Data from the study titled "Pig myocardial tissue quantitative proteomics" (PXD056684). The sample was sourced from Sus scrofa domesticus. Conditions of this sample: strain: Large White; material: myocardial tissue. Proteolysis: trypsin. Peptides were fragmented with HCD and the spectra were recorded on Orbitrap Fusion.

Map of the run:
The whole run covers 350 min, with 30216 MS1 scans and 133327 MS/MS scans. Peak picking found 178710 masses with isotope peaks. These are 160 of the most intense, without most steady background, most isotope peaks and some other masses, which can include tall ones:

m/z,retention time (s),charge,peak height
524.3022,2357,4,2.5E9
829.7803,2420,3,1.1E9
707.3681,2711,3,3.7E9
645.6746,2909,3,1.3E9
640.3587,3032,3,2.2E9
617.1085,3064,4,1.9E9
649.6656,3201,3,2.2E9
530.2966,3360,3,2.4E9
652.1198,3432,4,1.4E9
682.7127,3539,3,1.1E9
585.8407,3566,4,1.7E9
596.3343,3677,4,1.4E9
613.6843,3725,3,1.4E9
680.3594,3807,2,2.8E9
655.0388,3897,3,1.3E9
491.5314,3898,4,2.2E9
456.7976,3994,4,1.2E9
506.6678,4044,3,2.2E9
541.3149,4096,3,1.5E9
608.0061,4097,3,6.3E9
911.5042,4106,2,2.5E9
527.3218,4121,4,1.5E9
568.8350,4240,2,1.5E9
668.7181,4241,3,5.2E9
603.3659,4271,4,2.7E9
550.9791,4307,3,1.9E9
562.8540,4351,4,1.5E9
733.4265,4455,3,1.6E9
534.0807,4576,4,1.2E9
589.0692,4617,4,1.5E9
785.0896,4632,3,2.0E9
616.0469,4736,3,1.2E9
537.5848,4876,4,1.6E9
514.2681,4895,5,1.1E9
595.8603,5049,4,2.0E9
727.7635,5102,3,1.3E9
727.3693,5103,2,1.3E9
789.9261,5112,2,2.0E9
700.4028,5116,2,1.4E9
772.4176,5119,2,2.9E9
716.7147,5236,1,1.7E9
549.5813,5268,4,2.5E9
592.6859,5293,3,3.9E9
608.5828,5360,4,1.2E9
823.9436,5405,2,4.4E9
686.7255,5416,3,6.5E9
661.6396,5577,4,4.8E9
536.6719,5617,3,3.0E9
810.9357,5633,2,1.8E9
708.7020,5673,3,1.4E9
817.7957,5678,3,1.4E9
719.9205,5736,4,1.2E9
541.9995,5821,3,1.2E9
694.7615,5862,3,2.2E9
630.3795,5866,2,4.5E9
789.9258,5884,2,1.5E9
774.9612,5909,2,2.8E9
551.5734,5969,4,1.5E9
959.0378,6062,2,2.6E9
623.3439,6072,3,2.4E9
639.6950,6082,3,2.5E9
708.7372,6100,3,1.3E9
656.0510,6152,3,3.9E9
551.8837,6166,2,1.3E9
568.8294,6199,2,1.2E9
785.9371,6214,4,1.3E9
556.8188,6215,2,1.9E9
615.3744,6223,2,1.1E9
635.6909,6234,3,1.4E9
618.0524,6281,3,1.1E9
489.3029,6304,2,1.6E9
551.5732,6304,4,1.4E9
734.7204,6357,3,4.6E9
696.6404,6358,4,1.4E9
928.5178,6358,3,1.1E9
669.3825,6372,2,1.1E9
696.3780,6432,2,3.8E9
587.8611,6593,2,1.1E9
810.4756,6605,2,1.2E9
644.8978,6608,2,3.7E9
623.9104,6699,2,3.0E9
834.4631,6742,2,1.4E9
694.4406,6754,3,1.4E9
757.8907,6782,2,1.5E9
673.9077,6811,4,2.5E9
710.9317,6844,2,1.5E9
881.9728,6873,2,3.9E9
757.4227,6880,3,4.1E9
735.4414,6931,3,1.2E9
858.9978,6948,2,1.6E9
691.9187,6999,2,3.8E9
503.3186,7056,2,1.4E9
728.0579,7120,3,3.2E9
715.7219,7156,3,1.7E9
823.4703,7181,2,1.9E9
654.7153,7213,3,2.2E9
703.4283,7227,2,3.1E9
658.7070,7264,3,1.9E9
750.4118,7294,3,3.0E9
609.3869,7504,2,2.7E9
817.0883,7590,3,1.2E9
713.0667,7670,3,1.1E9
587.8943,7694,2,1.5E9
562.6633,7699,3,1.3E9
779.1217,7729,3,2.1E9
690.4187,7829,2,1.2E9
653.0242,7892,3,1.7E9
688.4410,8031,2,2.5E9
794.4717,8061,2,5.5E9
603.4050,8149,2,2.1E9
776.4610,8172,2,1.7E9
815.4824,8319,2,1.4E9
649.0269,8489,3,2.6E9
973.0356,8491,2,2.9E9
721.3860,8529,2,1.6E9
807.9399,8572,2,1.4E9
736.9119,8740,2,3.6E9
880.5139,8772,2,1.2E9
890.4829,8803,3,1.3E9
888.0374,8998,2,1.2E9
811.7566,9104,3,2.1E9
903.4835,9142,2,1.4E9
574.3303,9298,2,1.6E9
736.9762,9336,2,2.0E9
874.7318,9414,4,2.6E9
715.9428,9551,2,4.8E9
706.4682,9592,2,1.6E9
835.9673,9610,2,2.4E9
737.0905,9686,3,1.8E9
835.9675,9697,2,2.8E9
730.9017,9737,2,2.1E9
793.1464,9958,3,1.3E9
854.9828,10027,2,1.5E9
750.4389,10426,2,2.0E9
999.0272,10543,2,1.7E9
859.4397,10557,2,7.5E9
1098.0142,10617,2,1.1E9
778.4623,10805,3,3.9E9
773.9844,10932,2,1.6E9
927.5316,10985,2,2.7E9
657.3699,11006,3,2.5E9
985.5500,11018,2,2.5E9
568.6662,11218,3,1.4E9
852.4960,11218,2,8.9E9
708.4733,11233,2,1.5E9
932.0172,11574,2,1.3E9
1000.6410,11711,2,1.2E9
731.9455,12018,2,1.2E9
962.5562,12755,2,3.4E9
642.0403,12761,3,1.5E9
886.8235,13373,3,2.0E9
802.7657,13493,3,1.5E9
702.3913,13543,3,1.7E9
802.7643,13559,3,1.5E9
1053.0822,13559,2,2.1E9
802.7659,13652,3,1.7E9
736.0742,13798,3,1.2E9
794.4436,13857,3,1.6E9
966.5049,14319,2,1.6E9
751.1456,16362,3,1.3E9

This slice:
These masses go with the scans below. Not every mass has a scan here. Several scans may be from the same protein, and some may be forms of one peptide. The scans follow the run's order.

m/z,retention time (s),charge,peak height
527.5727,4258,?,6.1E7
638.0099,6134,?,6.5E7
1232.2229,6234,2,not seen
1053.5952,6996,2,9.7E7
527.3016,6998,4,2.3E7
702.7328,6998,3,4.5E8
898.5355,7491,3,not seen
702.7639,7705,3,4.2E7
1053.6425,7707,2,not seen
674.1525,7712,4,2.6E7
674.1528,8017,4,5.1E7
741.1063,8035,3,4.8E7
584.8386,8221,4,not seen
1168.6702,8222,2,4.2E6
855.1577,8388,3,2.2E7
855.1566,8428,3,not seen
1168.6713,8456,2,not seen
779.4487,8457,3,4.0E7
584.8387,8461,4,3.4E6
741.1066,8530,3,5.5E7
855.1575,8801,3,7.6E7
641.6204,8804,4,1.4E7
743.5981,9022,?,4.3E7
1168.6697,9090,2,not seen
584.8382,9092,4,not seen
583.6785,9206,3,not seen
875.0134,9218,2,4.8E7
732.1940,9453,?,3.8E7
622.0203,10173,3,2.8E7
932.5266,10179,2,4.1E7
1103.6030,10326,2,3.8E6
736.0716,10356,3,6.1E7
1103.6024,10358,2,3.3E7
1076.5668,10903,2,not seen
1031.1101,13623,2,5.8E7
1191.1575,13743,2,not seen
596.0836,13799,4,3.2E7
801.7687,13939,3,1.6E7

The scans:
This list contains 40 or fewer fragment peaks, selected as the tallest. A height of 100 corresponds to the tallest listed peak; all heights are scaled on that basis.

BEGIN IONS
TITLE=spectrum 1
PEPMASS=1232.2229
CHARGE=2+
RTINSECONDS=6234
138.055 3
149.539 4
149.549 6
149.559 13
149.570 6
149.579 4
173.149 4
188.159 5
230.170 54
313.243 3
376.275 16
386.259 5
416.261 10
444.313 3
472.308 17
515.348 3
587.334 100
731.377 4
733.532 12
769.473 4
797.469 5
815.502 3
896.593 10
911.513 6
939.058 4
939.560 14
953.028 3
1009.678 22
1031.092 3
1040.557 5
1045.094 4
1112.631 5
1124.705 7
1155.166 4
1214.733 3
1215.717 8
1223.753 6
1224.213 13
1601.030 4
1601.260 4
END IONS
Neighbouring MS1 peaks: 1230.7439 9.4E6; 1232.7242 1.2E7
Peak labels: y1 +K(tmt) 376.28; y2 +K(tmt) 733.53; y3 +Y 896.59; y4 +L 1009.68; y5 +D 1124.71; y12++ 939.06; b2 +NK(tmt) 472.31; b3 +D 587.33; b5 +PL 797.47; b6 +N 911.51; b7 +E 1040.56; a2 444.31; a5 769.47; whole tag 230.17
ID: NK(tmt)DPLNETVVDLYK(tmt)K(tmt)
P(correct): 99%
Protein: Myosin-7 (MYH7, P79293)

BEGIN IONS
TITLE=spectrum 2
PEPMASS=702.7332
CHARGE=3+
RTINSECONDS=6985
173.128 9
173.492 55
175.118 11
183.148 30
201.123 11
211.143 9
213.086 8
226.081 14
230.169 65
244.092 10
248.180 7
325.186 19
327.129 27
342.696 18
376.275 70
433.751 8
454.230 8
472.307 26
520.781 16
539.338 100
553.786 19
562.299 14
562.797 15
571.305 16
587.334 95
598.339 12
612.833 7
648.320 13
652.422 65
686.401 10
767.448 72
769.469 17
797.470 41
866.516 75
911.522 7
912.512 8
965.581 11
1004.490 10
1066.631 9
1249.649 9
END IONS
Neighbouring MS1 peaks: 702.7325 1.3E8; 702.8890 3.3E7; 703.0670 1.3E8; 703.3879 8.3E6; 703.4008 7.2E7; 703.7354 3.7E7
Relative to scan 1, the neutral mass is about 357.25 Da lighter. Recurring here: that scan's b2, b3, b5 and y1. Shifted by that mass: scan 1's y3 to 539.34 (y2 here), y4 to 652.42 (y3 here), y5 to 767.45 (y4 here).
Peak labels: y1 +K(tmt) 376.28; y2 +Y 539.34; y3 +L 652.42; y4 +D 767.45; y5 +V 866.52; y6 +V 965.58; y7 +T 1066.63; y8++ +E 598.34; b2 +NK(tmt) 472.31; b3 +D 587.33; b4++ +P 342.70; b5 +L 797.47; b7++ +NE 520.78; b8++ +T 571.31; b8-H2O++ 562.30; b8-NH3++ 562.80; internal-TV-CO 173.13; internal-PL-CO 183.15; internal-TV 201.12; internal-PL 211.14; internal-DP 213.09; internal-NE-H2O 226.08; internal-NE 244.09; internal-PLN 325.19; internal-PLNE 454.23; whole tag 230.17
ID: NK(tmt)DPLNETVVDLYK(tmt)
P(correct): 99%
Protein: Myosin-7 (MYH7, P79293)

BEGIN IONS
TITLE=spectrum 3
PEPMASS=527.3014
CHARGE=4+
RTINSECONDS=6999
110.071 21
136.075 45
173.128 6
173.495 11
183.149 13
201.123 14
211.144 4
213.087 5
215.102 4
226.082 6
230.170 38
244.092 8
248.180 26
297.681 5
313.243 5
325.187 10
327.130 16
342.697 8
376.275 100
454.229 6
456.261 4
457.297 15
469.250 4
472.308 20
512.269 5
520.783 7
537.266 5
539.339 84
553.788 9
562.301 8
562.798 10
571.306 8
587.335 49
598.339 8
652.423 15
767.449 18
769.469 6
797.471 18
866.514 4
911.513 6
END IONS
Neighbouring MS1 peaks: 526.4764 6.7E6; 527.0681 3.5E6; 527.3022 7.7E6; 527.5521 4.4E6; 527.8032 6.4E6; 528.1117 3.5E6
Same neutral mass as scan 2, in a different charge state and at about the same time. Recurring here: scan 2's b7++, b8++, y1, y2, y3, y4, y5 and y8++.
Peak labels: y1 +K(tmt) 376.28; y2 +Y 539.34; y3 +L 652.42; y4 +D 767.45; y5 +V 866.51; y8++ +ETV 598.34; b2 +NK(tmt) 472.31; b3 +D 587.34; b4++ +P 342.70; b5 +L 797.47; b6 +N 911.51; b6++ 456.26; b7++ +E 520.78; b8++ +T 571.31; b7-NH3++ 512.27; b8-H2O++ 562.30; b8-NH3++ 562.80; internal-TV-CO 173.13; internal-PL-CO 183.15; internal-TV 201.12; internal-PL 211.14; internal-DP 213.09; internal-VD 215.10; internal-NE-H2O 226.08; internal-NE 244.09; internal-PLN 325.19; internal-PLNE 454.23; imm Y 136.08; whole tag 230.17
ID: NK(tmt)DPLNETVVDLYK(tmt)
P(correct): 99%
Protein: Myosin-7 (MYH7, P79293)

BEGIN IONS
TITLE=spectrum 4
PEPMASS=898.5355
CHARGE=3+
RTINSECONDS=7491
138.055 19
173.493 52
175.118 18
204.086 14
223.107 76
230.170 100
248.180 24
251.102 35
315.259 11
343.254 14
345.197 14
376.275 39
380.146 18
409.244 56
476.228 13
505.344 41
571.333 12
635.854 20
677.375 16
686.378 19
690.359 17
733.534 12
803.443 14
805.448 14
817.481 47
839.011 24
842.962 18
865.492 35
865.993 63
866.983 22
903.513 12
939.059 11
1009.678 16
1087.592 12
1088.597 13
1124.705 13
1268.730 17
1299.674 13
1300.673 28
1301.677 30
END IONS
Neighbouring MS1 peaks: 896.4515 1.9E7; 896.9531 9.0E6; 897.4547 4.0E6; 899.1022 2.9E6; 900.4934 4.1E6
Relative to scan 1, the neutral mass is about 230.15 Da heavier. Shared peaks include that scan's y1, y2, y4, y5 and y12++. Moved by the same mass: scan 1's b3 to 817.48.
Peak labels: y1 +K(tmt) 376.28; y2 +K(tmt) 733.53; y4 +LY 1009.68; y4++ 505.34; y5 +D 1124.71; y12++ 939.06; b1 +(tmt)-N(deam) 345.20; b3 +K(tmt)D 817.48; b3++ 409.24; b6++ +PLN 571.33; b7++ +E 635.85; b8++ +T 686.38; b11++ +VVD 842.96; b8-H2O++ 677.38; whole tag 230.17
ID: (tmt)-N(deam)K(tmt)DPLNETVVDLYK(tmt)K(tmt)
P(correct): 99%
Protein: Myosin-7 (MYH7, P79293)

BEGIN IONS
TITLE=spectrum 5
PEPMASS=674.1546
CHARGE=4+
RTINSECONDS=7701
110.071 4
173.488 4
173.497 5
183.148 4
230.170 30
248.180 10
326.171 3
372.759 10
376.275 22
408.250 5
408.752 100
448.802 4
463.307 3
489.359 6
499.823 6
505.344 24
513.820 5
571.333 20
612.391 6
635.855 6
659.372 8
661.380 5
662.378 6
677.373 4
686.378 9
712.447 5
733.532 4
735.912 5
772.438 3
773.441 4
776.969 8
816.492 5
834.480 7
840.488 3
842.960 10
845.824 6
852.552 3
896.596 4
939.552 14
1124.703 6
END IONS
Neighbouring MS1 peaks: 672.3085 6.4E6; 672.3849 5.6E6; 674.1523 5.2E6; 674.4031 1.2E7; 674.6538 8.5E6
Same neutral mass as scan 4, at another charge, but 3 min later. A modification may sit on another residue here, which would move the fragments between the two sites. The peaks in common include scan 4's b6++, b7++, b8++, b11++, y1, y2, y4++ and y5.
Peak labels: y1 +K(tmt) 376.28; y2 +K(tmt) 733.53; y3 +Y 896.60; y3++ 448.80; y4++ +L 505.34; y5 +D 1124.70; y6++ +V 612.39; y8++ +TV 712.45; y9++ +E 776.97; y10++ +N(deam) 834.48; y12++ +PL 939.55; b3 +(tmt)-NK(tmt)D 816.49; b3++ 408.75; b5++ +PL 513.82; b6++ +N(deam) 571.33; b7++ +E 635.86; b8++ +T 686.38; b9++ +V 735.91; b11++ +VD 842.96; b14+++ +LYK(tmt) 773.44; b8-H2O++ 677.37; internal-DPL 326.17; whole tag 230.17
ID: (tmt)-NK(tmt)DPLN(deam)ETVVDLYK(tmt)K(tmt)
P(correct): 99%
Protein: Myosin-7 (MYH7, P79293)

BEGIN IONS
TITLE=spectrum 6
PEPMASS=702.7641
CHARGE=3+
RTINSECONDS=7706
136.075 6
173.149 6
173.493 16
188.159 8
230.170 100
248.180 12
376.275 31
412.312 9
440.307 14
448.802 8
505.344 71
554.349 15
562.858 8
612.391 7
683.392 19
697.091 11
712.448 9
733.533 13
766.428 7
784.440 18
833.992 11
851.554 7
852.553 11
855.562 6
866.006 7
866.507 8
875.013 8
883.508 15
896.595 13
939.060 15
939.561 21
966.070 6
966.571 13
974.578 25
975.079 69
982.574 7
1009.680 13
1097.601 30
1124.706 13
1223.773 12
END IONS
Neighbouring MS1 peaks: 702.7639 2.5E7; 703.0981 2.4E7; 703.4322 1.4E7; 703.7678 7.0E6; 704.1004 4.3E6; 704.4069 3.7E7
Against scan 1, the neutral mass is about 357.16 Da lighter. Recurring here: that scan's y1, y2, y3, y4 and y5. Shifted by that mass: that scan's b5 to 440.31 (b2 here), b6 to 554.35 (b3 here), b7 to 683.39 (b4 here).
Peak labels: y1 +K(tmt) 376.28; y2 +K(tmt) 733.53; y3 +Y 896.60; y3++ 448.80; y4 +L 1009.68; y4++ 505.34; y5 +D 1124.71; y5++ 562.86; y6 +V 1223.77; y6++ 612.39; y8++ +TV 712.45; y10++ +NE 833.99; b2 +(tmt)-PL 440.31; b3 +N 554.35; b4 +E 683.39; b5 +T 784.44; b6 +V 883.51; b7 +V 982.57; b8 +D 1097.60; b11++ +LYK(tmt) 866.01; b5-H2O 766.43; a2 412.31; parent-NH3+++ 697.09; imm Y 136.08; whole tag 230.17; b11++ M+1 866.51
ID: (tmt)-PLNETVVDLYK(tmt)K(tmt)
P(correct): 99%
Protein: Myosin-7 (MYH7, P79293)

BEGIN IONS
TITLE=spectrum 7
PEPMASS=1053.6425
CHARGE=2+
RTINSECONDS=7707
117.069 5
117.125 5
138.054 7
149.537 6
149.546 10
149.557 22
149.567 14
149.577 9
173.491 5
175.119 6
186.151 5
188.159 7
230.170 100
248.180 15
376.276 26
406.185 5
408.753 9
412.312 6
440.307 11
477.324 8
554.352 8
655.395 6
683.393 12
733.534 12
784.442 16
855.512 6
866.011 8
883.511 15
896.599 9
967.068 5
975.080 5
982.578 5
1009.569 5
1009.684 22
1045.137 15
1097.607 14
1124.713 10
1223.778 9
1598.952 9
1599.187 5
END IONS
Same neutral mass as scan 6, in a different charge state and at about the same time. The peaks in common include that scan's b8, b11++, y1, y2, y3, y4, y5 and y6.
Peak labels: y1 +K(tmt) 376.28; y2 +K(tmt) 733.53; y3 +Y 896.60; y4 +L 1009.68; y5 +D 1124.71; y6 +V 1223.78; b2 +(tmt)-PL 440.31; b3 +N 554.35; b4 +E 683.39; b5 +T 784.44; b6 +V 883.51; b7 +V 982.58; b8 +D 1097.61; b11++ +LYK(tmt) 866.01; a2 412.31; a4 655.40; a6 855.51; parent-NH3++ 1045.14; whole tag 230.17
ID: (tmt)-PLNETVVDLYK(tmt)K(tmt)
P(correct): 99%
Protein: Myosin-7 (MYH7, P79293)

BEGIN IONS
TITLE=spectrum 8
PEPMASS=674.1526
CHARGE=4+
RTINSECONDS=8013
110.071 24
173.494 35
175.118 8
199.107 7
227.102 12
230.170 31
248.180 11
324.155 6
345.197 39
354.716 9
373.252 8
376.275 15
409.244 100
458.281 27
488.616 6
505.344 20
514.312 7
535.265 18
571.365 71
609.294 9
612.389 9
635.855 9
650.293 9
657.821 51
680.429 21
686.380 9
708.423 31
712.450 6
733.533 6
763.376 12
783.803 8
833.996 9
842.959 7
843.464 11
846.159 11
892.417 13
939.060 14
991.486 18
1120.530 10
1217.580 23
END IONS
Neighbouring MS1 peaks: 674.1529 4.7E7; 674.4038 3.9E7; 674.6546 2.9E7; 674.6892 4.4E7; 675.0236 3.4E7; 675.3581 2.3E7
The same neutral mass as scan 4, in a different charge state, but 9 min later. Recurring here: scan 4's b3++, b7++, b8++, b11++, y1, y2, y4++ and y12++.
Peak labels: y1 +K(tmt) 376.28; y2 +K(tmt) 733.53; y4++ +LY 505.34; y6++ +VD 612.39; y8++ +TV 712.45; y10++ +NE 834.00; y12++ +PL 939.06; y14+++ +K(tmt)D 783.80; b1 +(tmt)-N(deam) 345.20; b3++ +K(tmt)D 409.24; b5++ +PL 514.31; b7++ +NE 635.86; b8++ +T 686.38; b11++ +VVD 842.96; whole tag 230.17; b11++ M+1 843.46
ID: (tmt)-N(deam)K(tmt)DPLNETVVDLYK(tmt)K(tmt)
P(correct): 99%
Protein: Myosin-7 (MYH7, P79293)

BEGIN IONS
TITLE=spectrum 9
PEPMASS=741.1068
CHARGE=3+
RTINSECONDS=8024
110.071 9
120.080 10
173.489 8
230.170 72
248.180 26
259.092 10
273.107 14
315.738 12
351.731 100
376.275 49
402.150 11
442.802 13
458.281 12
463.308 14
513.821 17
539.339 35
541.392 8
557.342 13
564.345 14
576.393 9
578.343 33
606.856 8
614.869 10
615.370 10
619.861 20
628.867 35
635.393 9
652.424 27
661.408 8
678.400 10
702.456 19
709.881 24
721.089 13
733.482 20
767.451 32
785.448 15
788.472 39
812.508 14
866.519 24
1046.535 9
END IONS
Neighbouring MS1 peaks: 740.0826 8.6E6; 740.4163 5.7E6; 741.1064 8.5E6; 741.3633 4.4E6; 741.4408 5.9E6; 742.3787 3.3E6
Relative to scan 2, this peptide measures about 115.12 Da heavier. The peaks in common include that scan's y1, y2, y3, y4 and y5. Shifted by that mass, divided by the ion's charge: scan 2's b3 to 702.46 (b2 here), b7++ to 578.34 (b6++ here), b8++ to 628.87 (b7++ here).
Peak labels: y1 +K(tmt) 376.28; y2 +Y 539.34; y3 +L 652.42; y4 +D 767.45; y5 +V 866.52; b2 +(tmt)-K(tmt)D 702.46; b2++ 351.73; b5++ +PLN 513.82; b6++ +E 578.34; b7++ +T 628.87; b8++ +V 678.40; b10++ +VD 785.45; y3-NH3 635.39; b7-H2O++ 619.86; whole tag 230.17
ID: (tmt)-K(tmt)DPLNETVVDLYK(tmt)
P(correct): 99%
Protein: Myosin-7 (MYH7, P79293)

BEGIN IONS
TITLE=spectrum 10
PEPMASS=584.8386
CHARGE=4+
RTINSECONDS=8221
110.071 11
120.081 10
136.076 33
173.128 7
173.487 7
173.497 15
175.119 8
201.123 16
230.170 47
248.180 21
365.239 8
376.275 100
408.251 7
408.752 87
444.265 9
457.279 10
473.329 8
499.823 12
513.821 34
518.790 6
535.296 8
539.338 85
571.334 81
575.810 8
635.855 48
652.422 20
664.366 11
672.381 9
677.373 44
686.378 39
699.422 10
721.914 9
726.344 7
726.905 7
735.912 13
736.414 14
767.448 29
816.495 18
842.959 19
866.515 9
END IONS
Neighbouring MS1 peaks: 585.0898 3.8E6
Against scan 2, the neutral mass is about 230.15 Da heavier. Recurring here: scan 2's y1, y2, y3, y4 and y5. Shifted by that mass, divided by the ion's charge: that scan's b7++ to 635.86, b8++ to 686.38.
Peak labels: y1 +K(tmt) 376.28; y2 +Y 539.34; y3 +L 652.42; y4 +D 767.45; y5 +V 866.52; b3 +(tmt)-NK(tmt)D 816.50; b3++ 408.75; b4++ +P 457.28; b5++ +L 513.82; b6++ +N(deam) 571.33; b7++ +E 635.86; b8++ +T 686.38; b9++ +V 735.91; b11++ +VD 842.96; b8-H2O++ 677.37; b9-H2O++ 726.91; internal-TV-CO 173.13; internal-TV 201.12; imm Y 136.08; whole tag 230.17; b9++ M+1 736.41
ID: (tmt)-NK(tmt)DPLN(deam)ETVVDLYK(tmt)
P(correct): 98%
Protein: Myosin-7 (MYH7, P79293)

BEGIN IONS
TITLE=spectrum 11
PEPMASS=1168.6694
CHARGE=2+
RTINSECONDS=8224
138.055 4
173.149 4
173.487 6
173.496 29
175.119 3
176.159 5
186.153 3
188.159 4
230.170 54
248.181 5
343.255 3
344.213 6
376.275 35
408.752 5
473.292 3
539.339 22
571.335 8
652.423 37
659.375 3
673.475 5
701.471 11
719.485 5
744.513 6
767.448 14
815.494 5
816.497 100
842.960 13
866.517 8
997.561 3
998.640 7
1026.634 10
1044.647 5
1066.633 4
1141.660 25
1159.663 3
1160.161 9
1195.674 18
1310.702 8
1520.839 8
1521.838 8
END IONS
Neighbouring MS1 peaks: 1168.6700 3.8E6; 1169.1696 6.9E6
The same neutral mass as scan 10, at another charge and at about the same time. Recurring here: that scan's b3, b11++, y1, y2, y3, y4 and y5.
Peak labels: y1 +K(tmt) 376.28; y2 +Y 539.34; y3 +L 652.42; y4 +D 767.45; y5 +V 866.52; y7 +TV 1066.63; y8 +E 1195.67; y9 +N(deam) 1310.70; y11 +PL 1520.84; b1 +(tmt)-N 344.21; b2 +K(tmt) 701.47; b3 +D 816.50; b5 +PL 1026.63; b6 +N(deam) 1141.66; b11++ 842.96; a2 673.48; a5 998.64; parent-H2O++ 1159.66; parent-NH3++ 1160.16; internal-K(tmt)D 473.29; whole tag 230.17; y11 M+1 1521.84
ID: (tmt)-NK(tmt)DPLN(deam)ETVVDLYK(tmt)
P(correct): 99%
Protein: Myosin-7 (MYH7, P79293)

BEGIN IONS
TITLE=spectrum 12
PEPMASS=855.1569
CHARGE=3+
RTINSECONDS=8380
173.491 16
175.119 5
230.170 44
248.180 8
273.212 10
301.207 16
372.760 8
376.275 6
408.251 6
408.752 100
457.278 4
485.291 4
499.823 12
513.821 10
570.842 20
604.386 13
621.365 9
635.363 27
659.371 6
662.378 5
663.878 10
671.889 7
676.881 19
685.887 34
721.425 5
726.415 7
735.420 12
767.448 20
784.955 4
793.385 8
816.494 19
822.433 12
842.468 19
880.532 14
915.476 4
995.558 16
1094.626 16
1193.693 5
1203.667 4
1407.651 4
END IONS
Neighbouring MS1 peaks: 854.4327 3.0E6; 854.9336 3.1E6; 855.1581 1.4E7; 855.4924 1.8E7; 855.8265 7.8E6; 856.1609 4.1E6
Compared with scan 5, the neutral mass is about 130.14 Da lighter. Recurring here: that scan's b3, b3++, b5++ and y1.
Peak labels: y1 +K(tmt) 376.28; y2 +K(succ) 604.39; y3 +Y 767.45; y4 +L 880.53; y5 +D 995.56; y6 +V 1094.63; y7 +V 1193.69; b3 +(tmt)-NK(tmt)D 816.49; b3++ 408.75; b4++ +P 457.28; b5++ +L 513.82; b6++ +N 570.84; b7++ +E 635.36; b8++ +T 685.89; b9++ +V 735.42; b10++ +V 784.96; b11++ +D 842.47; b8-H2O++ 676.88; b9-H2O++ 726.42; whole tag 230.17
ID: (tmt)-NK(tmt)DPLNETVVDLYK(succ)K(tmt)
P(correct): 90%
Protein: Myosin-7 (MYH7, P79293)

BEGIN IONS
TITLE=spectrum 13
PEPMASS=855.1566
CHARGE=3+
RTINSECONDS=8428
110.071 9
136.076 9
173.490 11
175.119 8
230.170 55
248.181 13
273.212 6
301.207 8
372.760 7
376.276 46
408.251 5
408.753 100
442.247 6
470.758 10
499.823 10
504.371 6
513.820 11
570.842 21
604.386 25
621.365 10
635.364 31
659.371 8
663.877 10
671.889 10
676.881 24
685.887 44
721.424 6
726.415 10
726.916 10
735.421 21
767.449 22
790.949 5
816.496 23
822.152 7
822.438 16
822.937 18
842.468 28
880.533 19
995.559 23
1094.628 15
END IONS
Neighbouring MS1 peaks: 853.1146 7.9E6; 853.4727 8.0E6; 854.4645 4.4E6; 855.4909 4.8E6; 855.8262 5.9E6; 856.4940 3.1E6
The same precursor as scan 12. Shared peaks include that scan's b9++, b11++, y1, y2, y3, y4, y5 and y6.
Peak labels: y1 +K(tmt) 376.28; y2 +K(succ) 604.39; y3 +Y 767.45; y4 +L 880.53; y5 +D 995.56; y6 +V 1094.63; b3 +(tmt)-NK(tmt)D 816.50; b3++ 408.75; b5++ +PL 513.82; b6++ +N 570.84; b7++ +E 635.36; b8++ +T 685.89; b9++ +V 735.42; b11++ +VD 842.47; b8-H2O++ 676.88; b9-H2O++ 726.42; imm Y 136.08; whole tag 230.17; b9-H2O++ M+1 726.92
ID: (tmt)-NK(tmt)DPLNETVVDLYK(succ)K(tmt)
P(correct): 90%
Protein: Myosin-7 (MYH7, P79293)

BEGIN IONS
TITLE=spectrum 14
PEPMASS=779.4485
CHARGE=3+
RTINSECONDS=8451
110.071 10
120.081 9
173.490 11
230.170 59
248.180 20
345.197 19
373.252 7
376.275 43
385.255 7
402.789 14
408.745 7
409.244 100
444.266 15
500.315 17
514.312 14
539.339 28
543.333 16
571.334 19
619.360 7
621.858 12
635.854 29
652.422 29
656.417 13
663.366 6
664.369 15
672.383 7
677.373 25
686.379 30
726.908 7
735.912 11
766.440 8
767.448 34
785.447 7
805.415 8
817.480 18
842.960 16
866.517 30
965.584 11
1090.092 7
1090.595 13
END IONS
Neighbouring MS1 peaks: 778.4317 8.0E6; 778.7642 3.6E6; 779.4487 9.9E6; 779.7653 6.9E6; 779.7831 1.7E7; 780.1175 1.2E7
The same neutral mass as scan 11, at another charge, but 4 min later. A modification may sit on another residue here, which would move the fragments between the two sites. Shared peaks include that scan's b11++, y1, y2, y3, y4 and y5.
Peak labels: y1 +K(tmt) 376.28; y2 +Y 539.34; y3 +L 652.42; y4 +D 767.45; y5 +V 866.52; y6 +V 965.58; b1 +(tmt)-N(deam) 345.20; b3 +K(tmt)D 817.48; b3++ 409.24; b5++ +PL 514.31; b6++ +N 571.33; b7++ +E 635.85; b8++ +T 686.38; b9++ +V 735.91; b10++ +V 785.45; b11++ +D 842.96; b8-H2O++ 677.37; b9-H2O++ 726.91; whole tag 230.17
ID: (tmt)-N(deam)K(tmt)DPLNETVVDLYK(tmt)
P(correct): 99%
Protein: Myosin-7 (MYH7, P79293)

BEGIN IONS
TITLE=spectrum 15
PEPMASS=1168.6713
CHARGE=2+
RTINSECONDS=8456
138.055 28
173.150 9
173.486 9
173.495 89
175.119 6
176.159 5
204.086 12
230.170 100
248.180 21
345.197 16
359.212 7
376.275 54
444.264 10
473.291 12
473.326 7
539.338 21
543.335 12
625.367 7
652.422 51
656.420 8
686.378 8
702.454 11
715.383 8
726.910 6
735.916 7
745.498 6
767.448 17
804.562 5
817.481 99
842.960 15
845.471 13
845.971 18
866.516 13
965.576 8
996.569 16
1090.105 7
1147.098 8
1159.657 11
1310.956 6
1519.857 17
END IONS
The same neutral mass as scan 10, in a different charge state, but 4 min later. A modification may sit on another residue here, which would move the fragments between the two sites. The peaks in common include scan 10's b8++, b9++, b11++, y1, y2, y3, y4 and y5.
Peak labels: y1 +K(tmt) 376.28; y2 +Y 539.34; y3 +L 652.42; y4 +D 767.45; y5 +V 866.52; y6 +V 965.58; y11 1519.86; y13++ +K(tmt)D 996.57; b1 +(tmt)-N(deam) 345.20; b2 +K(tmt) 702.45; b3 +D 817.48; b8++ 686.38; b9++ +V 735.92; b11++ +VD 842.96; b9-H2O++ 726.91; parent-H2O++ 1159.66; internal-K(tmt)D 473.29; whole tag 230.17
ID: (tmt)-N(deam)K(tmt)DPLNETVVDLYK(tmt)
P(correct): 99%
Protein: Myosin-7 (MYH7, P79293)

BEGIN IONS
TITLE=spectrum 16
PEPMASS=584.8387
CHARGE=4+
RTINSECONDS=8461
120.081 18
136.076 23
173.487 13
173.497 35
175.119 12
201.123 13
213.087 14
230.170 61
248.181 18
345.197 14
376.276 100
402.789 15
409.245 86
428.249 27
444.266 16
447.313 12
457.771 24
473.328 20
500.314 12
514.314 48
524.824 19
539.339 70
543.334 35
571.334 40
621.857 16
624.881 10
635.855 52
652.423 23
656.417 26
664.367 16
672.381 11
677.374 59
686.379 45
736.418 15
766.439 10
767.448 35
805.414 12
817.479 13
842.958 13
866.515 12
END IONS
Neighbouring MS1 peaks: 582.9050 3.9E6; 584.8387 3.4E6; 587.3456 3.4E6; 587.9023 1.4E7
The same precursor as scan 10, but 4 min later. A modification may sit on another residue here, which would move the fragments between the two sites. Recurring here: scan 10's b7++, b8++, b11++, y1, y2, y3, y4 and y5.
Peak labels: y1 +K(tmt) 376.28; y2 +Y 539.34; y3 +L 652.42; y4 +D 767.45; y5 +V 866.52; b1 +(tmt)-N(deam) 345.20; b3 +K(tmt)D 817.48; b3++ 409.25; b4++ +P 457.77; b5++ +L 514.31; b6++ +N 571.33; b7++ +E 635.86; b8++ +T 686.38; b11++ +VVD 842.96; b8-H2O++ 677.37; internal-TV 201.12; internal-DP 213.09; imm Y 136.08; whole tag 230.17
ID: (tmt)-N(deam)K(tmt)DPLNETVVDLYK(tmt)
P(correct): 99%
Protein: Myosin-7 (MYH7, P79293)

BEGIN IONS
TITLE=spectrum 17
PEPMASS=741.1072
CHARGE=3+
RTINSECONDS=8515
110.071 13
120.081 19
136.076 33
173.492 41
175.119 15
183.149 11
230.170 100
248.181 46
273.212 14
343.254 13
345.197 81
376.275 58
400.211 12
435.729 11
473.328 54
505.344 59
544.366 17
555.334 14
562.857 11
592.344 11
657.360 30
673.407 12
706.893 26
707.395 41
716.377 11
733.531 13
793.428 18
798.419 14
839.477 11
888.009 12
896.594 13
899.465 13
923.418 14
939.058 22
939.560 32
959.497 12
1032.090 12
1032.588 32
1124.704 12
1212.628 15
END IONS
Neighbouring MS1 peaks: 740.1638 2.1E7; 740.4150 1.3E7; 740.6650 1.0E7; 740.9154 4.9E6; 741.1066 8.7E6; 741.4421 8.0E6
Relative to scan 6, this peptide measures about 115.03 Da heavier. Shared peaks include that scan's y1, y2, y3, y4++, y5 and y5++. Moved by the same mass: scan 6's b2 to 555.33 (b3 here), b4 to 798.42 (b5 here), b5 to 899.47 (b6 here), b8 to 1212.63 (b9 here).
Peak labels: y1 +K(tmt) 376.28; y2 +K(tmt) 733.53; y3 +Y 896.59; y4++ +L 505.34; y5 +D 1124.70; y5++ 562.86; y12++ 939.06; b1 +(tmt)-D 345.20; b3 +PL 555.33; b5 +NE 798.42; b6 +T 899.47; b9 +VVD 1212.63; imm Y 136.08; whole tag 230.17; y12++ M+1 939.56
ID: (tmt)-DPLNETVVDLYK(tmt)K(tmt)
P(correct): 99%
Protein: Myosin-7 (MYH7, P79293)

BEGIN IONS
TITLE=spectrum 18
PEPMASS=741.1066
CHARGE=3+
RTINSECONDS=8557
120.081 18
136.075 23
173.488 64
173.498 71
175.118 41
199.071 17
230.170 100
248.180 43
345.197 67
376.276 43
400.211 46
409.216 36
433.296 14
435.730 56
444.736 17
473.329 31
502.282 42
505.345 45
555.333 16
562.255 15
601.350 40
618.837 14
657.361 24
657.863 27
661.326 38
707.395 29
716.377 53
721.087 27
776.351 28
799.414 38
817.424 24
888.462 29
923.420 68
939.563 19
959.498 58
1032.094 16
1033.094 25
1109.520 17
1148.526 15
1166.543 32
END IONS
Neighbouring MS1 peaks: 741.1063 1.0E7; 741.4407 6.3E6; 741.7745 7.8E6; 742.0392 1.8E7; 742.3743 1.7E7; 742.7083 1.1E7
The same precursor as scan 17. The peaks in common include scan 17's b1, b3, y1 and y4++.
Peak labels: y1 +K(tmt) 376.28; y4++ +LYK(tmt) 505.35; b1 +(tmt)-D 345.20; b3 +PL 555.33; imm Y 136.08; whole tag 230.17
ID: (tmt)-DPLNETVVDLYK(tmt)K(tmt)
P(correct): 90%
Protein: Myosin-7 (MYH7, P79293)
Likely co-fragmented peptide: (tmt)-GTGGVDTAAVGSVFDVSNADR, charge 3, m/z 742.04; its peaks: y1 175.12; b4 502.28; y5 562.26; b5 601.35; y6 661.33; b6 716.38; y7 776.35; b7 817.42; b8 888.46; y8 923.42; b9 959.50; y10 1109.52; y11 1166.54

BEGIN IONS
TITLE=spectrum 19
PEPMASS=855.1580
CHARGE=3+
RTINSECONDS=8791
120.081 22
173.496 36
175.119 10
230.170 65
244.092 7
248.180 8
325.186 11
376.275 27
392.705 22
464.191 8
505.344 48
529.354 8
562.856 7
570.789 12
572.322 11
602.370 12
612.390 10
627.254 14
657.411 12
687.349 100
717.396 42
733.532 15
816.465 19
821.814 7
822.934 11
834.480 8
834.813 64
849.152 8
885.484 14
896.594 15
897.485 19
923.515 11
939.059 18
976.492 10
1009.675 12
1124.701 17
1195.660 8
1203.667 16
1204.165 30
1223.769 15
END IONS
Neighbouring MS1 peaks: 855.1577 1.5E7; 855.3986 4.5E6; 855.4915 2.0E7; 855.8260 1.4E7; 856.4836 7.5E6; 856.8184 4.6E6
Compared with scan 1, the neutral mass is about 100.02 Da heavier. Shared peaks include scan 1's y1, y2, y3, y4, y5 and y12++. Shifted by that mass: that scan's b2 to 572.32, b3 to 687.35, b5 to 897.49.
Peak labels: y1 +K(tmt) 376.28; y2 +K(tmt) 733.53; y3 +Y 896.59; y4 +L 1009.68; y4++ 505.34; y5 +D 1124.70; y5++ 562.86; y6 +V 1223.77; y6++ 612.39; y12++ 939.06; b2 +(tmt)-NK(succ) 572.32; b3 +D 687.35; b4++ +P 392.71; b5 +L 897.49; b7++ +NE 570.79; parent-H2O+++ 849.15; internal-NE 244.09; internal-PLN 325.19; whole tag 230.17
ID: (tmt)-NK(succ)DPLNETVVDLYK(tmt)K(tmt)
P(correct): 90%
Protein: Myosin-7 (MYH7, P79293)

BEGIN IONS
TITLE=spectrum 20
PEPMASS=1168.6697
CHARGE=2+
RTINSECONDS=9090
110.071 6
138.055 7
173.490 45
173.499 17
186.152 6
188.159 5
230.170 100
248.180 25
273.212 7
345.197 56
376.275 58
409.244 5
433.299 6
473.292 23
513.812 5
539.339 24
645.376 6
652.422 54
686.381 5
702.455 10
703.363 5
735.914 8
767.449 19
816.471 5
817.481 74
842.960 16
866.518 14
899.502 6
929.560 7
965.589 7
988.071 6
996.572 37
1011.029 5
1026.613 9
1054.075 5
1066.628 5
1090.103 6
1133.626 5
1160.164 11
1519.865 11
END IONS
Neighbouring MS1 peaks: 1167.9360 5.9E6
Same neutral mass as scan 10, at another charge, but 14 min later. A modification may sit on another residue here, which would move the fragments between the two sites. Shared peaks include scan 10's b8++, b9++, b11++, y1, y2, y3, y4 and y5.
Peak labels: y1 +K(tmt) 376.28; y2 +Y 539.34; y3 +L 652.42; y4 +D 767.45; y5 +V 866.52; y6 +V 965.59; y7 +T 1066.63; y11 1519.87; y13++ +K(tmt)D 996.57; b1 +(tmt)-N(deam) 345.20; b2 +K(tmt) 702.46; b3 +D 817.48; b8++ 686.38; b9++ +V 735.91; b11++ +VD 842.96; b12++ +L 899.50; parent-NH3++ 1160.16; internal-K(tmt)D 473.29; whole tag 230.17
ID: (tmt)-N(deam)K(tmt)DPLNETVVDLYK(tmt)
P(correct): 99%
Protein: Myosin-7 (MYH7, P79293)

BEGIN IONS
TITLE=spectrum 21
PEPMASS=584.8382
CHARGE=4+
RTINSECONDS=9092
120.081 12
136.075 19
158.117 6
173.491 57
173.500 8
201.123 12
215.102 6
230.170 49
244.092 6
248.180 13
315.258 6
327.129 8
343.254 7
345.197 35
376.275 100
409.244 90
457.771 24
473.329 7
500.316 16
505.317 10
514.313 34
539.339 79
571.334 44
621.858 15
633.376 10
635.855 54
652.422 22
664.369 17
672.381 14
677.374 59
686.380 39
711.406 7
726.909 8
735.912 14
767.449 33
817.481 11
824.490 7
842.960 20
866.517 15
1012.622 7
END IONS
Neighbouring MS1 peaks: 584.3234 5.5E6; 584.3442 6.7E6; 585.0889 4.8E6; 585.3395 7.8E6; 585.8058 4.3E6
The same neutral mass as scan 14, in a different charge state, but 11 min later. Shared peaks include scan 14's b8++, b9++, b11++, y1, y2, y3, y4 and y5.
Peak labels: y1 +K(tmt) 376.28; y2 +Y 539.34; y3 +L 652.42; y4 +D 767.45; y5 +V 866.52; b1 +(tmt)-N(deam) 345.20; b3 +K(tmt)D 817.48; b3++ 409.24; b4++ +P 457.77; b5++ +L 514.31; b6++ +N 571.33; b7++ +E 635.86; b8++ +T 686.38; b9++ +V 735.91; b11++ +VD 842.96; b8-H2O++ 677.37; b9-H2O++ 726.91; internal-TV 201.12; internal-VD 215.10; internal-NE 244.09; imm Y 136.08; whole tag 230.17
ID: (tmt)-N(deam)K(tmt)DPLNETVVDLYK(tmt)
P(correct): 99%
Protein: Myosin-7 (MYH7, P79293)

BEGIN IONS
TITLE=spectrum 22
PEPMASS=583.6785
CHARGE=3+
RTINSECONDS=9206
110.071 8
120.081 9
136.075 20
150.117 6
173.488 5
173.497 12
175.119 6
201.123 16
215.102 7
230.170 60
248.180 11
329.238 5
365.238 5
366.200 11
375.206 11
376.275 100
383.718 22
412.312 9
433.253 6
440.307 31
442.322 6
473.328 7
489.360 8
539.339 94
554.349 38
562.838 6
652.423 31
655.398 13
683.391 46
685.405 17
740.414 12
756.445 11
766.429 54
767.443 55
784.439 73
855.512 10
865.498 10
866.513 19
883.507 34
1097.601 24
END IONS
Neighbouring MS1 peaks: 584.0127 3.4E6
Against scan 3, the neutral mass is about 357.16 Da lighter. Recurring here: that scan's y1, y2, y3, y4 and y5. Moved by the same mass: that scan's b5 to 440.31 (b2 here), b6 to 554.35 (b3 here).
Peak labels: y1 +K(tmt) 376.28; y2 +Y 539.34; y3 +L 652.42; y4 +D 767.44; y5 +V 866.51; b2 +(tmt)-PL 440.31; b3 +N 554.35; b4 +E 683.39; b5 +T 784.44; b6 +V 883.51; b8 +VD 1097.60; b5-H2O 766.43; b6-H2O 865.50; a2 412.31; a4 655.40; a5 756.45; a6 855.51; internal-TV 201.12; internal-VD 215.10; imm Y 136.08; whole tag 230.17
ID: (tmt)-PLNETVVDLYK(tmt)
P(correct): 99%
Protein: Myosin-7 (MYH7, P79293)

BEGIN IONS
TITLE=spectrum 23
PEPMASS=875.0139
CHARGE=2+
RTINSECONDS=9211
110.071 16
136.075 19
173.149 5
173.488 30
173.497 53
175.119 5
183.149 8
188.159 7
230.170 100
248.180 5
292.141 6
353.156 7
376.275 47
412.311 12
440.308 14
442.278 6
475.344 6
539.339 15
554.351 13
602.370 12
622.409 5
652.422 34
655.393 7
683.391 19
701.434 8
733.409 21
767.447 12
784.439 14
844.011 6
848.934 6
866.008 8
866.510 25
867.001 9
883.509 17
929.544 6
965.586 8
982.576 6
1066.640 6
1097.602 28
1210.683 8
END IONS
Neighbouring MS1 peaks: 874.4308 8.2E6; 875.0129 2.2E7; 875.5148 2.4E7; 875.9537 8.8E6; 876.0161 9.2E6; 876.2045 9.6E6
Same neutral mass as scan 22, at another charge and at about the same time. Recurring here: that scan's b5, b6, b8, y1, y2, y3, y4 and y5.
Peak labels: y1 +K(tmt) 376.28; y2 +Y 539.34; y3 +L 652.42; y4 +D 767.45; y5 +V 866.51; y6 +V 965.59; y7 +T 1066.64; b2 +(tmt)-PL 440.31; b3 +N 554.35; b4 +E 683.39; b5 +T 784.44; b6 +V 883.51; b7 +V 982.58; b8 +D 1097.60; b9 +L 1210.68; a2 412.31; a4 655.39; parent-H2O++ 866.01; imm Y 136.08; whole tag 230.17
ID: (tmt)-PLNETVVDLYK(tmt)
P(correct): 99%
Protein: Myosin-7 (MYH7, P79293)

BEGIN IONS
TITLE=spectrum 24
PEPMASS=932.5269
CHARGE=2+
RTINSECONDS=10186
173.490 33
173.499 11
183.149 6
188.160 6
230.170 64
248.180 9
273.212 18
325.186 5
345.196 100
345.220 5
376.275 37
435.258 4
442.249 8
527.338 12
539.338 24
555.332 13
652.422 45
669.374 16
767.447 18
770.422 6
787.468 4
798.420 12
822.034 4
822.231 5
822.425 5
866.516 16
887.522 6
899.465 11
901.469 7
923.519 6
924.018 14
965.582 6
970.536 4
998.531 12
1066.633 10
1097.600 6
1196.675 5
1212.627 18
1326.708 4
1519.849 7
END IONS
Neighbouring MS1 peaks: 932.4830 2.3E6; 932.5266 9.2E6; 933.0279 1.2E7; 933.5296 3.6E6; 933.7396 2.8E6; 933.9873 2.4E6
Compared with scan 22, this peptide measures about 115.03 Da heavier. Shared peaks include that scan's y1, y2, y3, y4 and y5. Moved by the same mass: scan 22's b2 to 555.33 (b3 here), b3 to 669.37 (b4 here), b4 to 798.42 (b5 here), b5 to 899.47 (b6 here), b6 to 998.53 (b7 here).
Peak labels: y1 +K(tmt) 376.28; y2 +Y 539.34; y3 +L 652.42; y4 +D 767.45; y5 +V 866.52; y6 +V 965.58; y7 +T 1066.63; y11 1519.85; b1 +(tmt)-D 345.20; b2 +P 442.25; b3 +L 555.33; b4 +N 669.37; b5 +E 798.42; b6 +T 899.47; b7 +V 998.53; b8 +V 1097.60; b9 +D 1212.63; a3 527.34; a5 770.42; a7 970.54; parent-H2O++ 923.52; parent-NH3++ 924.02; internal-PLN 325.19; whole tag 230.17
ID: (tmt)-DPLNETVVDLYK(tmt)
P(correct): 99%
Protein: Myosin-7 (MYH7, P79293)

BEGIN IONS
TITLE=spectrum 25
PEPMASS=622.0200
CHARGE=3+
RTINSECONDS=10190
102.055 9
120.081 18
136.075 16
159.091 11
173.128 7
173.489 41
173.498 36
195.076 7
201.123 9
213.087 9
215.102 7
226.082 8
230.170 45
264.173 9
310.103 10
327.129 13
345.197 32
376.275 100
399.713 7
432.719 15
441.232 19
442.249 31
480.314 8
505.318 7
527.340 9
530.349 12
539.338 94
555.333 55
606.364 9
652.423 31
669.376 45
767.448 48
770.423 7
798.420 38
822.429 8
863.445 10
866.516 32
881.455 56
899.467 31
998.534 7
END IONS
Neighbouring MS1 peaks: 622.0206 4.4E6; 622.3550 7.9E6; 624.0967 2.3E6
Same neutral mass as scan 24, at another charge and at about the same time. Shared peaks include that scan's b5, b6, b7, y1, y2, y3, y4 and y5.
Peak labels: y1 +K(tmt) 376.28; y2 +Y 539.34; y3 +L 652.42; y4 +D 767.45; y5 +V 866.52; b1 +(tmt)-D 345.20; b2 +P 442.25; b3 +L 555.33; b4 +N 669.38; b5 +E 798.42; b6 +T 899.47; b7 +V 998.53; b6-H2O 881.46; a3 527.34; a5 770.42; internal-TV-CO 173.13; internal-TV 201.12; internal-VD 215.10; imm E 102.06; imm Y 136.08; whole tag 230.17
ID: (tmt)-DPLNETVVDLYK(tmt)
P(correct): 99%
Protein: Myosin-7 (MYH7, P79293)

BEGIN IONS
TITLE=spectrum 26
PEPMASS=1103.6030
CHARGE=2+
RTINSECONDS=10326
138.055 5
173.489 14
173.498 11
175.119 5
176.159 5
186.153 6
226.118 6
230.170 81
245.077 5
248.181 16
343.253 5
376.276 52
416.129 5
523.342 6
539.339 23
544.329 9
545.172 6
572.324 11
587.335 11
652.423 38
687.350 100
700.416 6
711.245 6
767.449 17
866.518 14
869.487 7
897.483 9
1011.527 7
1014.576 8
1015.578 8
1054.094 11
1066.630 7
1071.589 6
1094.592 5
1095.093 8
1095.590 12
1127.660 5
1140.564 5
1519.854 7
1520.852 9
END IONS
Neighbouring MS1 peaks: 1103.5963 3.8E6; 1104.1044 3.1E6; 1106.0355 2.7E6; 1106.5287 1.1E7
Relative to scan 2, this peptide measures about 100.01 Da heavier. Recurring here: that scan's y1, y2, y3, y4, y5 and y7. Shifted by that mass: scan 2's b2 to 572.32, b3 to 687.35, b5 to 897.48.
Peak labels: y1 +K(tmt) 376.28; y2 +Y 539.34; y3 +L 652.42; y4 +D 767.45; y5 +V 866.52; y7 +TV 1066.63; y11 1519.85; b2 +(tmt)-NK(succ) 572.32; b3 +D 687.35; b5 +PL 897.48; b6 +N 1011.53; b7 +E 1140.56; a2 544.33; a5 869.49; parent-H2O++ 1094.59; parent-NH3++ 1095.09; whole tag 230.17; parent-NH3++ M+1 1095.59; y11 M+1 1520.85
ID: (tmt)-NK(succ)DPLNETVVDLYK(tmt)
P(correct): 90%
Protein: Myosin-7 (MYH7, P79293)

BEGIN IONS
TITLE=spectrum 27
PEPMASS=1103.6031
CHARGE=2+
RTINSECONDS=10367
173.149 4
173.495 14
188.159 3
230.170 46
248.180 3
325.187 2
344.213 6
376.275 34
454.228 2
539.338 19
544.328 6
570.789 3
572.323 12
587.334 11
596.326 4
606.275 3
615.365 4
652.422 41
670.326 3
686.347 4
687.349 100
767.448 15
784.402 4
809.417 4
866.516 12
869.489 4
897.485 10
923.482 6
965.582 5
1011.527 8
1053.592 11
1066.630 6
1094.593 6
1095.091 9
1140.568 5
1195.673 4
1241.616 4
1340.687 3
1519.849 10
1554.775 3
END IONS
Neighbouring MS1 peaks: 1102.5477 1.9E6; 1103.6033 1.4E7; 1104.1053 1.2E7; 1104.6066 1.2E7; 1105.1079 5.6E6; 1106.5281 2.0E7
The same precursor as scan 26. The peaks in common include scan 26's b7, y1, y2, y3, y4, y5, y7 and y11.
Peak labels: y1 +K(tmt) 376.28; y2 +Y 539.34; y3 +L 652.42; y4 +D 767.45; y5 +V 866.52; y6 +V 965.58; y7 +T 1066.63; y8 +E 1195.67; y11 +PLN 1519.85; b1 +(tmt)-N 344.21; b2 +K(succ) 572.32; b3 +D 687.35; b4 +P 784.40; b5 +L 897.49; b6 +N 1011.53; b7 +E 1140.57; b7++ 570.79; b8 +T 1241.62; b9 +V 1340.69; b11 +VD 1554.78; y13-NH3++ 923.48; b3-NH3 670.33; a2 544.33; a5 869.49; parent-H2O++ 1094.59; parent-NH3++ 1095.09; internal-PLN 325.19; internal-PLNE 454.23; whole tag 230.17
ID: (tmt)-NK(succ)DPLNETVVDLYK(tmt)
P(correct): 90%
Protein: Myosin-7 (MYH7, P79293)

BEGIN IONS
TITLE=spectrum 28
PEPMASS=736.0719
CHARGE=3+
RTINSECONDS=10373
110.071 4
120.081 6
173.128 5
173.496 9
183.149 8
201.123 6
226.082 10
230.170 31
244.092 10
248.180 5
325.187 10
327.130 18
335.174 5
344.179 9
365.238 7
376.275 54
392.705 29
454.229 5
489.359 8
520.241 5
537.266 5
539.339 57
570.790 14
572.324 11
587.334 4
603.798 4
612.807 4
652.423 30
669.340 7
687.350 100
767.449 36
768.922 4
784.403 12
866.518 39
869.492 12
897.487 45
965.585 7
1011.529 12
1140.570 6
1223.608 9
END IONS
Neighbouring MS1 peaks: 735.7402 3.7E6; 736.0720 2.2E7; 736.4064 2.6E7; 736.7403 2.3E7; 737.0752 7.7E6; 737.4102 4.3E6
Same neutral mass as scan 27, in a different charge state and at about the same time. Shared peaks include that scan's b7, b7++, y1, y2, y3, y4, y5 and y6.
Peak labels: y1 +K(tmt) 376.28; y2 +Y 539.34; y3 +L 652.42; y4 +D 767.45; y5 +V 866.52; y6 +V 965.59; b2 +(tmt)-NK(succ) 572.32; b3 +D 687.35; b3++ 344.18; b4 +P 784.40; b4++ 392.71; b5 +L 897.49; b6 +N 1011.53; b7 +E 1140.57; b7++ 570.79; b3-H2O 669.34; b3-H2O++ 335.17; b8-H2O 1223.61; b8-NH3++ 612.81; a5 869.49; internal-TV-CO 173.13; internal-TV 201.12; internal-NE-H2O 226.08; internal-NE 244.09; internal-PLN 325.19; internal-PLNE 454.23; whole tag 230.17
ID: (tmt)-NK(succ)DPLNETVVDLYK(tmt)
P(correct): 90%
Protein: Myosin-7 (MYH7, P79293)

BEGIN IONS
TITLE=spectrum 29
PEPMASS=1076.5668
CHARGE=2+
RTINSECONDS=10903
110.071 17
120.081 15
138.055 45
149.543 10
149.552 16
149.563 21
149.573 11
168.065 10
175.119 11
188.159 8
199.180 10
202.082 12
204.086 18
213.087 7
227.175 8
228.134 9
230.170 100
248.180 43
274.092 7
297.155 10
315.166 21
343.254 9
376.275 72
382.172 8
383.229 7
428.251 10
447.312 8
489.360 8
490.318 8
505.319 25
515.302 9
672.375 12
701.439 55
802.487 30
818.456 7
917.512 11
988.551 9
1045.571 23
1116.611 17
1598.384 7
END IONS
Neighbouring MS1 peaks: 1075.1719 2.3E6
Peak labels: y1 +K(tmt) 376.28; y2 +E 505.32; y4 +PV 701.44; y5 +T 802.49; y6 +D 917.51; y7 +A 988.55; y8 +G 1045.57; y9 +A 1116.61; b2 +LL 227.18; b4 +SN 428.25; a2 199.18; internal-LSN-H2O 297.16; internal-LSN 315.17; imm F 120.08; whole tag 230.17
ID: LLSNLFANYAGADTPVEK(tmt)
P(correct): 90%
Protein: Myosin-7 (MYH7, P79293)

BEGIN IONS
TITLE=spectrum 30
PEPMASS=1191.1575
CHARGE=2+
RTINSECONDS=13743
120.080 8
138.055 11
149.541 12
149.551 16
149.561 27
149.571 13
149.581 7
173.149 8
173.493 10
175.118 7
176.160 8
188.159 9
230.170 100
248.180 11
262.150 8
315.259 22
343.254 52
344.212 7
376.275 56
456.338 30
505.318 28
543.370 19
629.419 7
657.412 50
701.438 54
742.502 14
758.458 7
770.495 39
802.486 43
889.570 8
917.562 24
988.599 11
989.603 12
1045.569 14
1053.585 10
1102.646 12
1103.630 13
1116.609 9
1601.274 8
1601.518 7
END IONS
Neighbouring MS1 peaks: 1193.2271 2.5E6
Relative to scan 29, this peptide measures about 229.18 Da heavier. Shared peaks include scan 29's y1, y2, y4, y5, y8 and y9.
Peak labels: y1 +K(tmt) 376.28; y2 +E 505.32; y4 +PV 701.44; y5 +T 802.49; y8 +GAD 1045.57; y9 +A 1116.61; b1 +(tmt)-L 343.25; b2 +L 456.34; b3 +S 543.37; b4 +N 657.41; b5 +L 770.50; b6 +F 917.56; b7 +A 988.60; b8 +N 1102.65; a1 315.26; a4 629.42; a5 742.50; a6 889.57; imm F 120.08; whole tag 230.17; b7 M+1 989.60
ID: (tmt)-LLSNLFANYAGADTPVEK(tmt)
P(correct): 99%
Protein: Myosin-7 (MYH7, P79293)

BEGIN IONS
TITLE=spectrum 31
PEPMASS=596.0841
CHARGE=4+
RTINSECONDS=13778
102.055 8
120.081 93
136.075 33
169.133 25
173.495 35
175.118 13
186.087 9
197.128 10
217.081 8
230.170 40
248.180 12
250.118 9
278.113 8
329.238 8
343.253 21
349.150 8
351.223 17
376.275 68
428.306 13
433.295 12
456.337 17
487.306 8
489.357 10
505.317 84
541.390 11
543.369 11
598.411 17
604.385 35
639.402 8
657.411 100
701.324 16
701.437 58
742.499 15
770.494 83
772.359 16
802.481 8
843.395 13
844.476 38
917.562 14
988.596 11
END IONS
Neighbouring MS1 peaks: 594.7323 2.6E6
Same neutral mass as scan 30, at another charge. Shared peaks include that scan's b4, b5, b6, b7, y1, y2, y4 and y5.
Peak labels: y1 +K(tmt) 376.28; y2 +E 505.32; y3 +V 604.39; y4 +P 701.44; y4++ 351.22; y5 +T 802.48; b1 +(tmt)-L 343.25; b2 +L 456.34; b3 +S 543.37; b4 +N 657.41; b5 +L 770.49; b6 +F 917.56; b7 +A 988.60; y2-H2O 487.31; b4-H2O 639.40; a5 742.50; internal-PV-CO 169.13; internal-AN 186.09; internal-PV 197.13; internal-DT 217.08; internal-NY-CO 250.12; internal-NY 278.11; internal-ANY 349.15; imm E 102.06; imm F 120.08; imm Y 136.08; whole tag 230.17
ID: (tmt)-LLSNLFANYAGADTPVEK(tmt)
P(correct): 99%
Protein: Myosin-7 (MYH7, P79293)

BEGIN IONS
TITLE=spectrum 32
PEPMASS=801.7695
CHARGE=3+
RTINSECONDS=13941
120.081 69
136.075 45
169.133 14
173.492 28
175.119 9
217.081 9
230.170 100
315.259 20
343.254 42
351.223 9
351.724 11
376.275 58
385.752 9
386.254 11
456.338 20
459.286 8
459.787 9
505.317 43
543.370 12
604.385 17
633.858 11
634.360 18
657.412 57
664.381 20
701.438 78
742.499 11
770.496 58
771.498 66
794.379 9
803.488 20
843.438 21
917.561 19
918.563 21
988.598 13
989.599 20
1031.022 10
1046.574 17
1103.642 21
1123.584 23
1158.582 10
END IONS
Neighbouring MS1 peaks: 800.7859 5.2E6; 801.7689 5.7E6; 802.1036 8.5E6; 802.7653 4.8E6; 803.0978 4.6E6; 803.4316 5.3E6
Against scan 31, the neutral mass is about 21.98 Da heavier. The peaks in common include that scan's b5, b6, b7, y1, y2, y3, y4 and y4++.
Peak labels: y1 +K(tmt) 376.28; y2 +E 505.32; y3 +V 604.39; y4 +P 701.44; y4++ 351.22; y17++ 1031.02; b1 +(tmt)-L 343.25; b2 +L 456.34; b3 +S 543.37; b4 +N 657.41; b5 +L 770.50; b6 +F 917.56; b7 +A 988.60; a1 315.26; a5 742.50; imm F 120.08; imm Y 136.08; whole tag 230.17; b6 M+1 918.56
ID: (tmt)-LLSNLFANYAGADTPVEK(tmt), carrying a sodium ion in place of a proton (+21.982 Da) at an undetermined site
P(correct): 90%
Protein: Myosin-7 (MYH7, P79293)

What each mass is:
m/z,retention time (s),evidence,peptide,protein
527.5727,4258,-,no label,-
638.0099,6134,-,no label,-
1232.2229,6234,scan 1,NK(tmt)DPLNETVVDLYK(tmt)K(tmt),MYH7
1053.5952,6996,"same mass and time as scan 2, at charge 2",NK(tmt)DPLNETVVDLYK(tmt),MYH7
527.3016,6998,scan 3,NK(tmt)DPLNETVVDLYK(tmt),MYH7
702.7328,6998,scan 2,NK(tmt)DPLNETVVDLYK(tmt),MYH7
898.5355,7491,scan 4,(tmt)-N(deam)K(tmt)DPLNETVVDLYK(tmt)K(tmt),MYH7
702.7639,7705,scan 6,(tmt)-PLNETVVDLYK(tmt)K(tmt),MYH7
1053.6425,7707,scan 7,(tmt)-PLNETVVDLYK(tmt)K(tmt),MYH7
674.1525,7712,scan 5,(tmt)-NK(tmt)DPLN(deam)ETVVDLYK(tmt)K(tmt),MYH7
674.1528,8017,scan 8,(tmt)-N(deam)K(tmt)DPLNETVVDLYK(tmt)K(tmt),MYH7
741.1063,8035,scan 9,(tmt)-K(tmt)DPLNETVVDLYK(tmt),MYH7
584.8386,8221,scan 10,(tmt)-NK(tmt)DPLN(deam)ETVVDLYK(tmt),MYH7
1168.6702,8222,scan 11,(tmt)-NK(tmt)DPLN(deam)ETVVDLYK(tmt),MYH7
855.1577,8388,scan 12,(tmt)-NK(tmt)DPLNETVVDLYK(succ)K(tmt),MYH7
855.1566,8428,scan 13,(tmt)-NK(tmt)DPLNETVVDLYK(succ)K(tmt),MYH7
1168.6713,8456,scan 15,(tmt)-N(deam)K(tmt)DPLNETVVDLYK(tmt),MYH7
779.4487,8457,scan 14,(tmt)-N(deam)K(tmt)DPLNETVVDLYK(tmt),MYH7
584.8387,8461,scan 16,(tmt)-N(deam)K(tmt)DPLNETVVDLYK(tmt),MYH7
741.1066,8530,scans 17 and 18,(tmt)-DPLNETVVDLYK(tmt)K(tmt),MYH7
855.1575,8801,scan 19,(tmt)-NK(succ)DPLNETVVDLYK(tmt)K(tmt),MYH7
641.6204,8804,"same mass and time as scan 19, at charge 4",(tmt)-NK(succ)DPLNETVVDLYK(tmt)K(tmt),MYH7
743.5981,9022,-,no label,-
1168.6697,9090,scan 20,(tmt)-N(deam)K(tmt)DPLNETVVDLYK(tmt),MYH7
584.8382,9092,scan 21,(tmt)-N(deam)K(tmt)DPLNETVVDLYK(tmt),MYH7
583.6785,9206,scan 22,(tmt)-PLNETVVDLYK(tmt),MYH7
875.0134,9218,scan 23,(tmt)-PLNETVVDLYK(tmt),MYH7
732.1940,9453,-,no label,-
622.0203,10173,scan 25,(tmt)-DPLNETVVDLYK(tmt),MYH7
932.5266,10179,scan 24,(tmt)-DPLNETVVDLYK(tmt),MYH7
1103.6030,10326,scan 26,(tmt)-NK(succ)DPLNETVVDLYK(tmt),MYH7
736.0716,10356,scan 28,(tmt)-NK(succ)DPLNETVVDLYK(tmt),MYH7
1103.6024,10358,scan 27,(tmt)-NK(succ)DPLNETVVDLYK(tmt),MYH7
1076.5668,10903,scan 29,LLSNLFANYAGADTPVEK(tmt),MYH7
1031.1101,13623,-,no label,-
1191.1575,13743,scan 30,(tmt)-LLSNLFANYAGADTPVEK(tmt),MYH7
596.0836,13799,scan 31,(tmt)-LLSNLFANYAGADTPVEK(tmt),MYH7
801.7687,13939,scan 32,(tmt)-LLSNLFANYAGADTPVEK(tmt) with a sodium ion in place of a proton (+21.982 Da); the site is not settled,MYH7

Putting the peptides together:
- Scans 1, 2, 3, 4, 5, 6, 7, 8, 9, 10, 11, 12, 13, 14, 15, 16, 17, 18, 19, 20, 21, 22, 23, 24, 25, 26, 27, 28, 29, 30, 31 and 32: 8 peptides of Myosin-7 (MYH7, P79293). These scans cover residues 597-611 and 616-633 of its 1935 residues.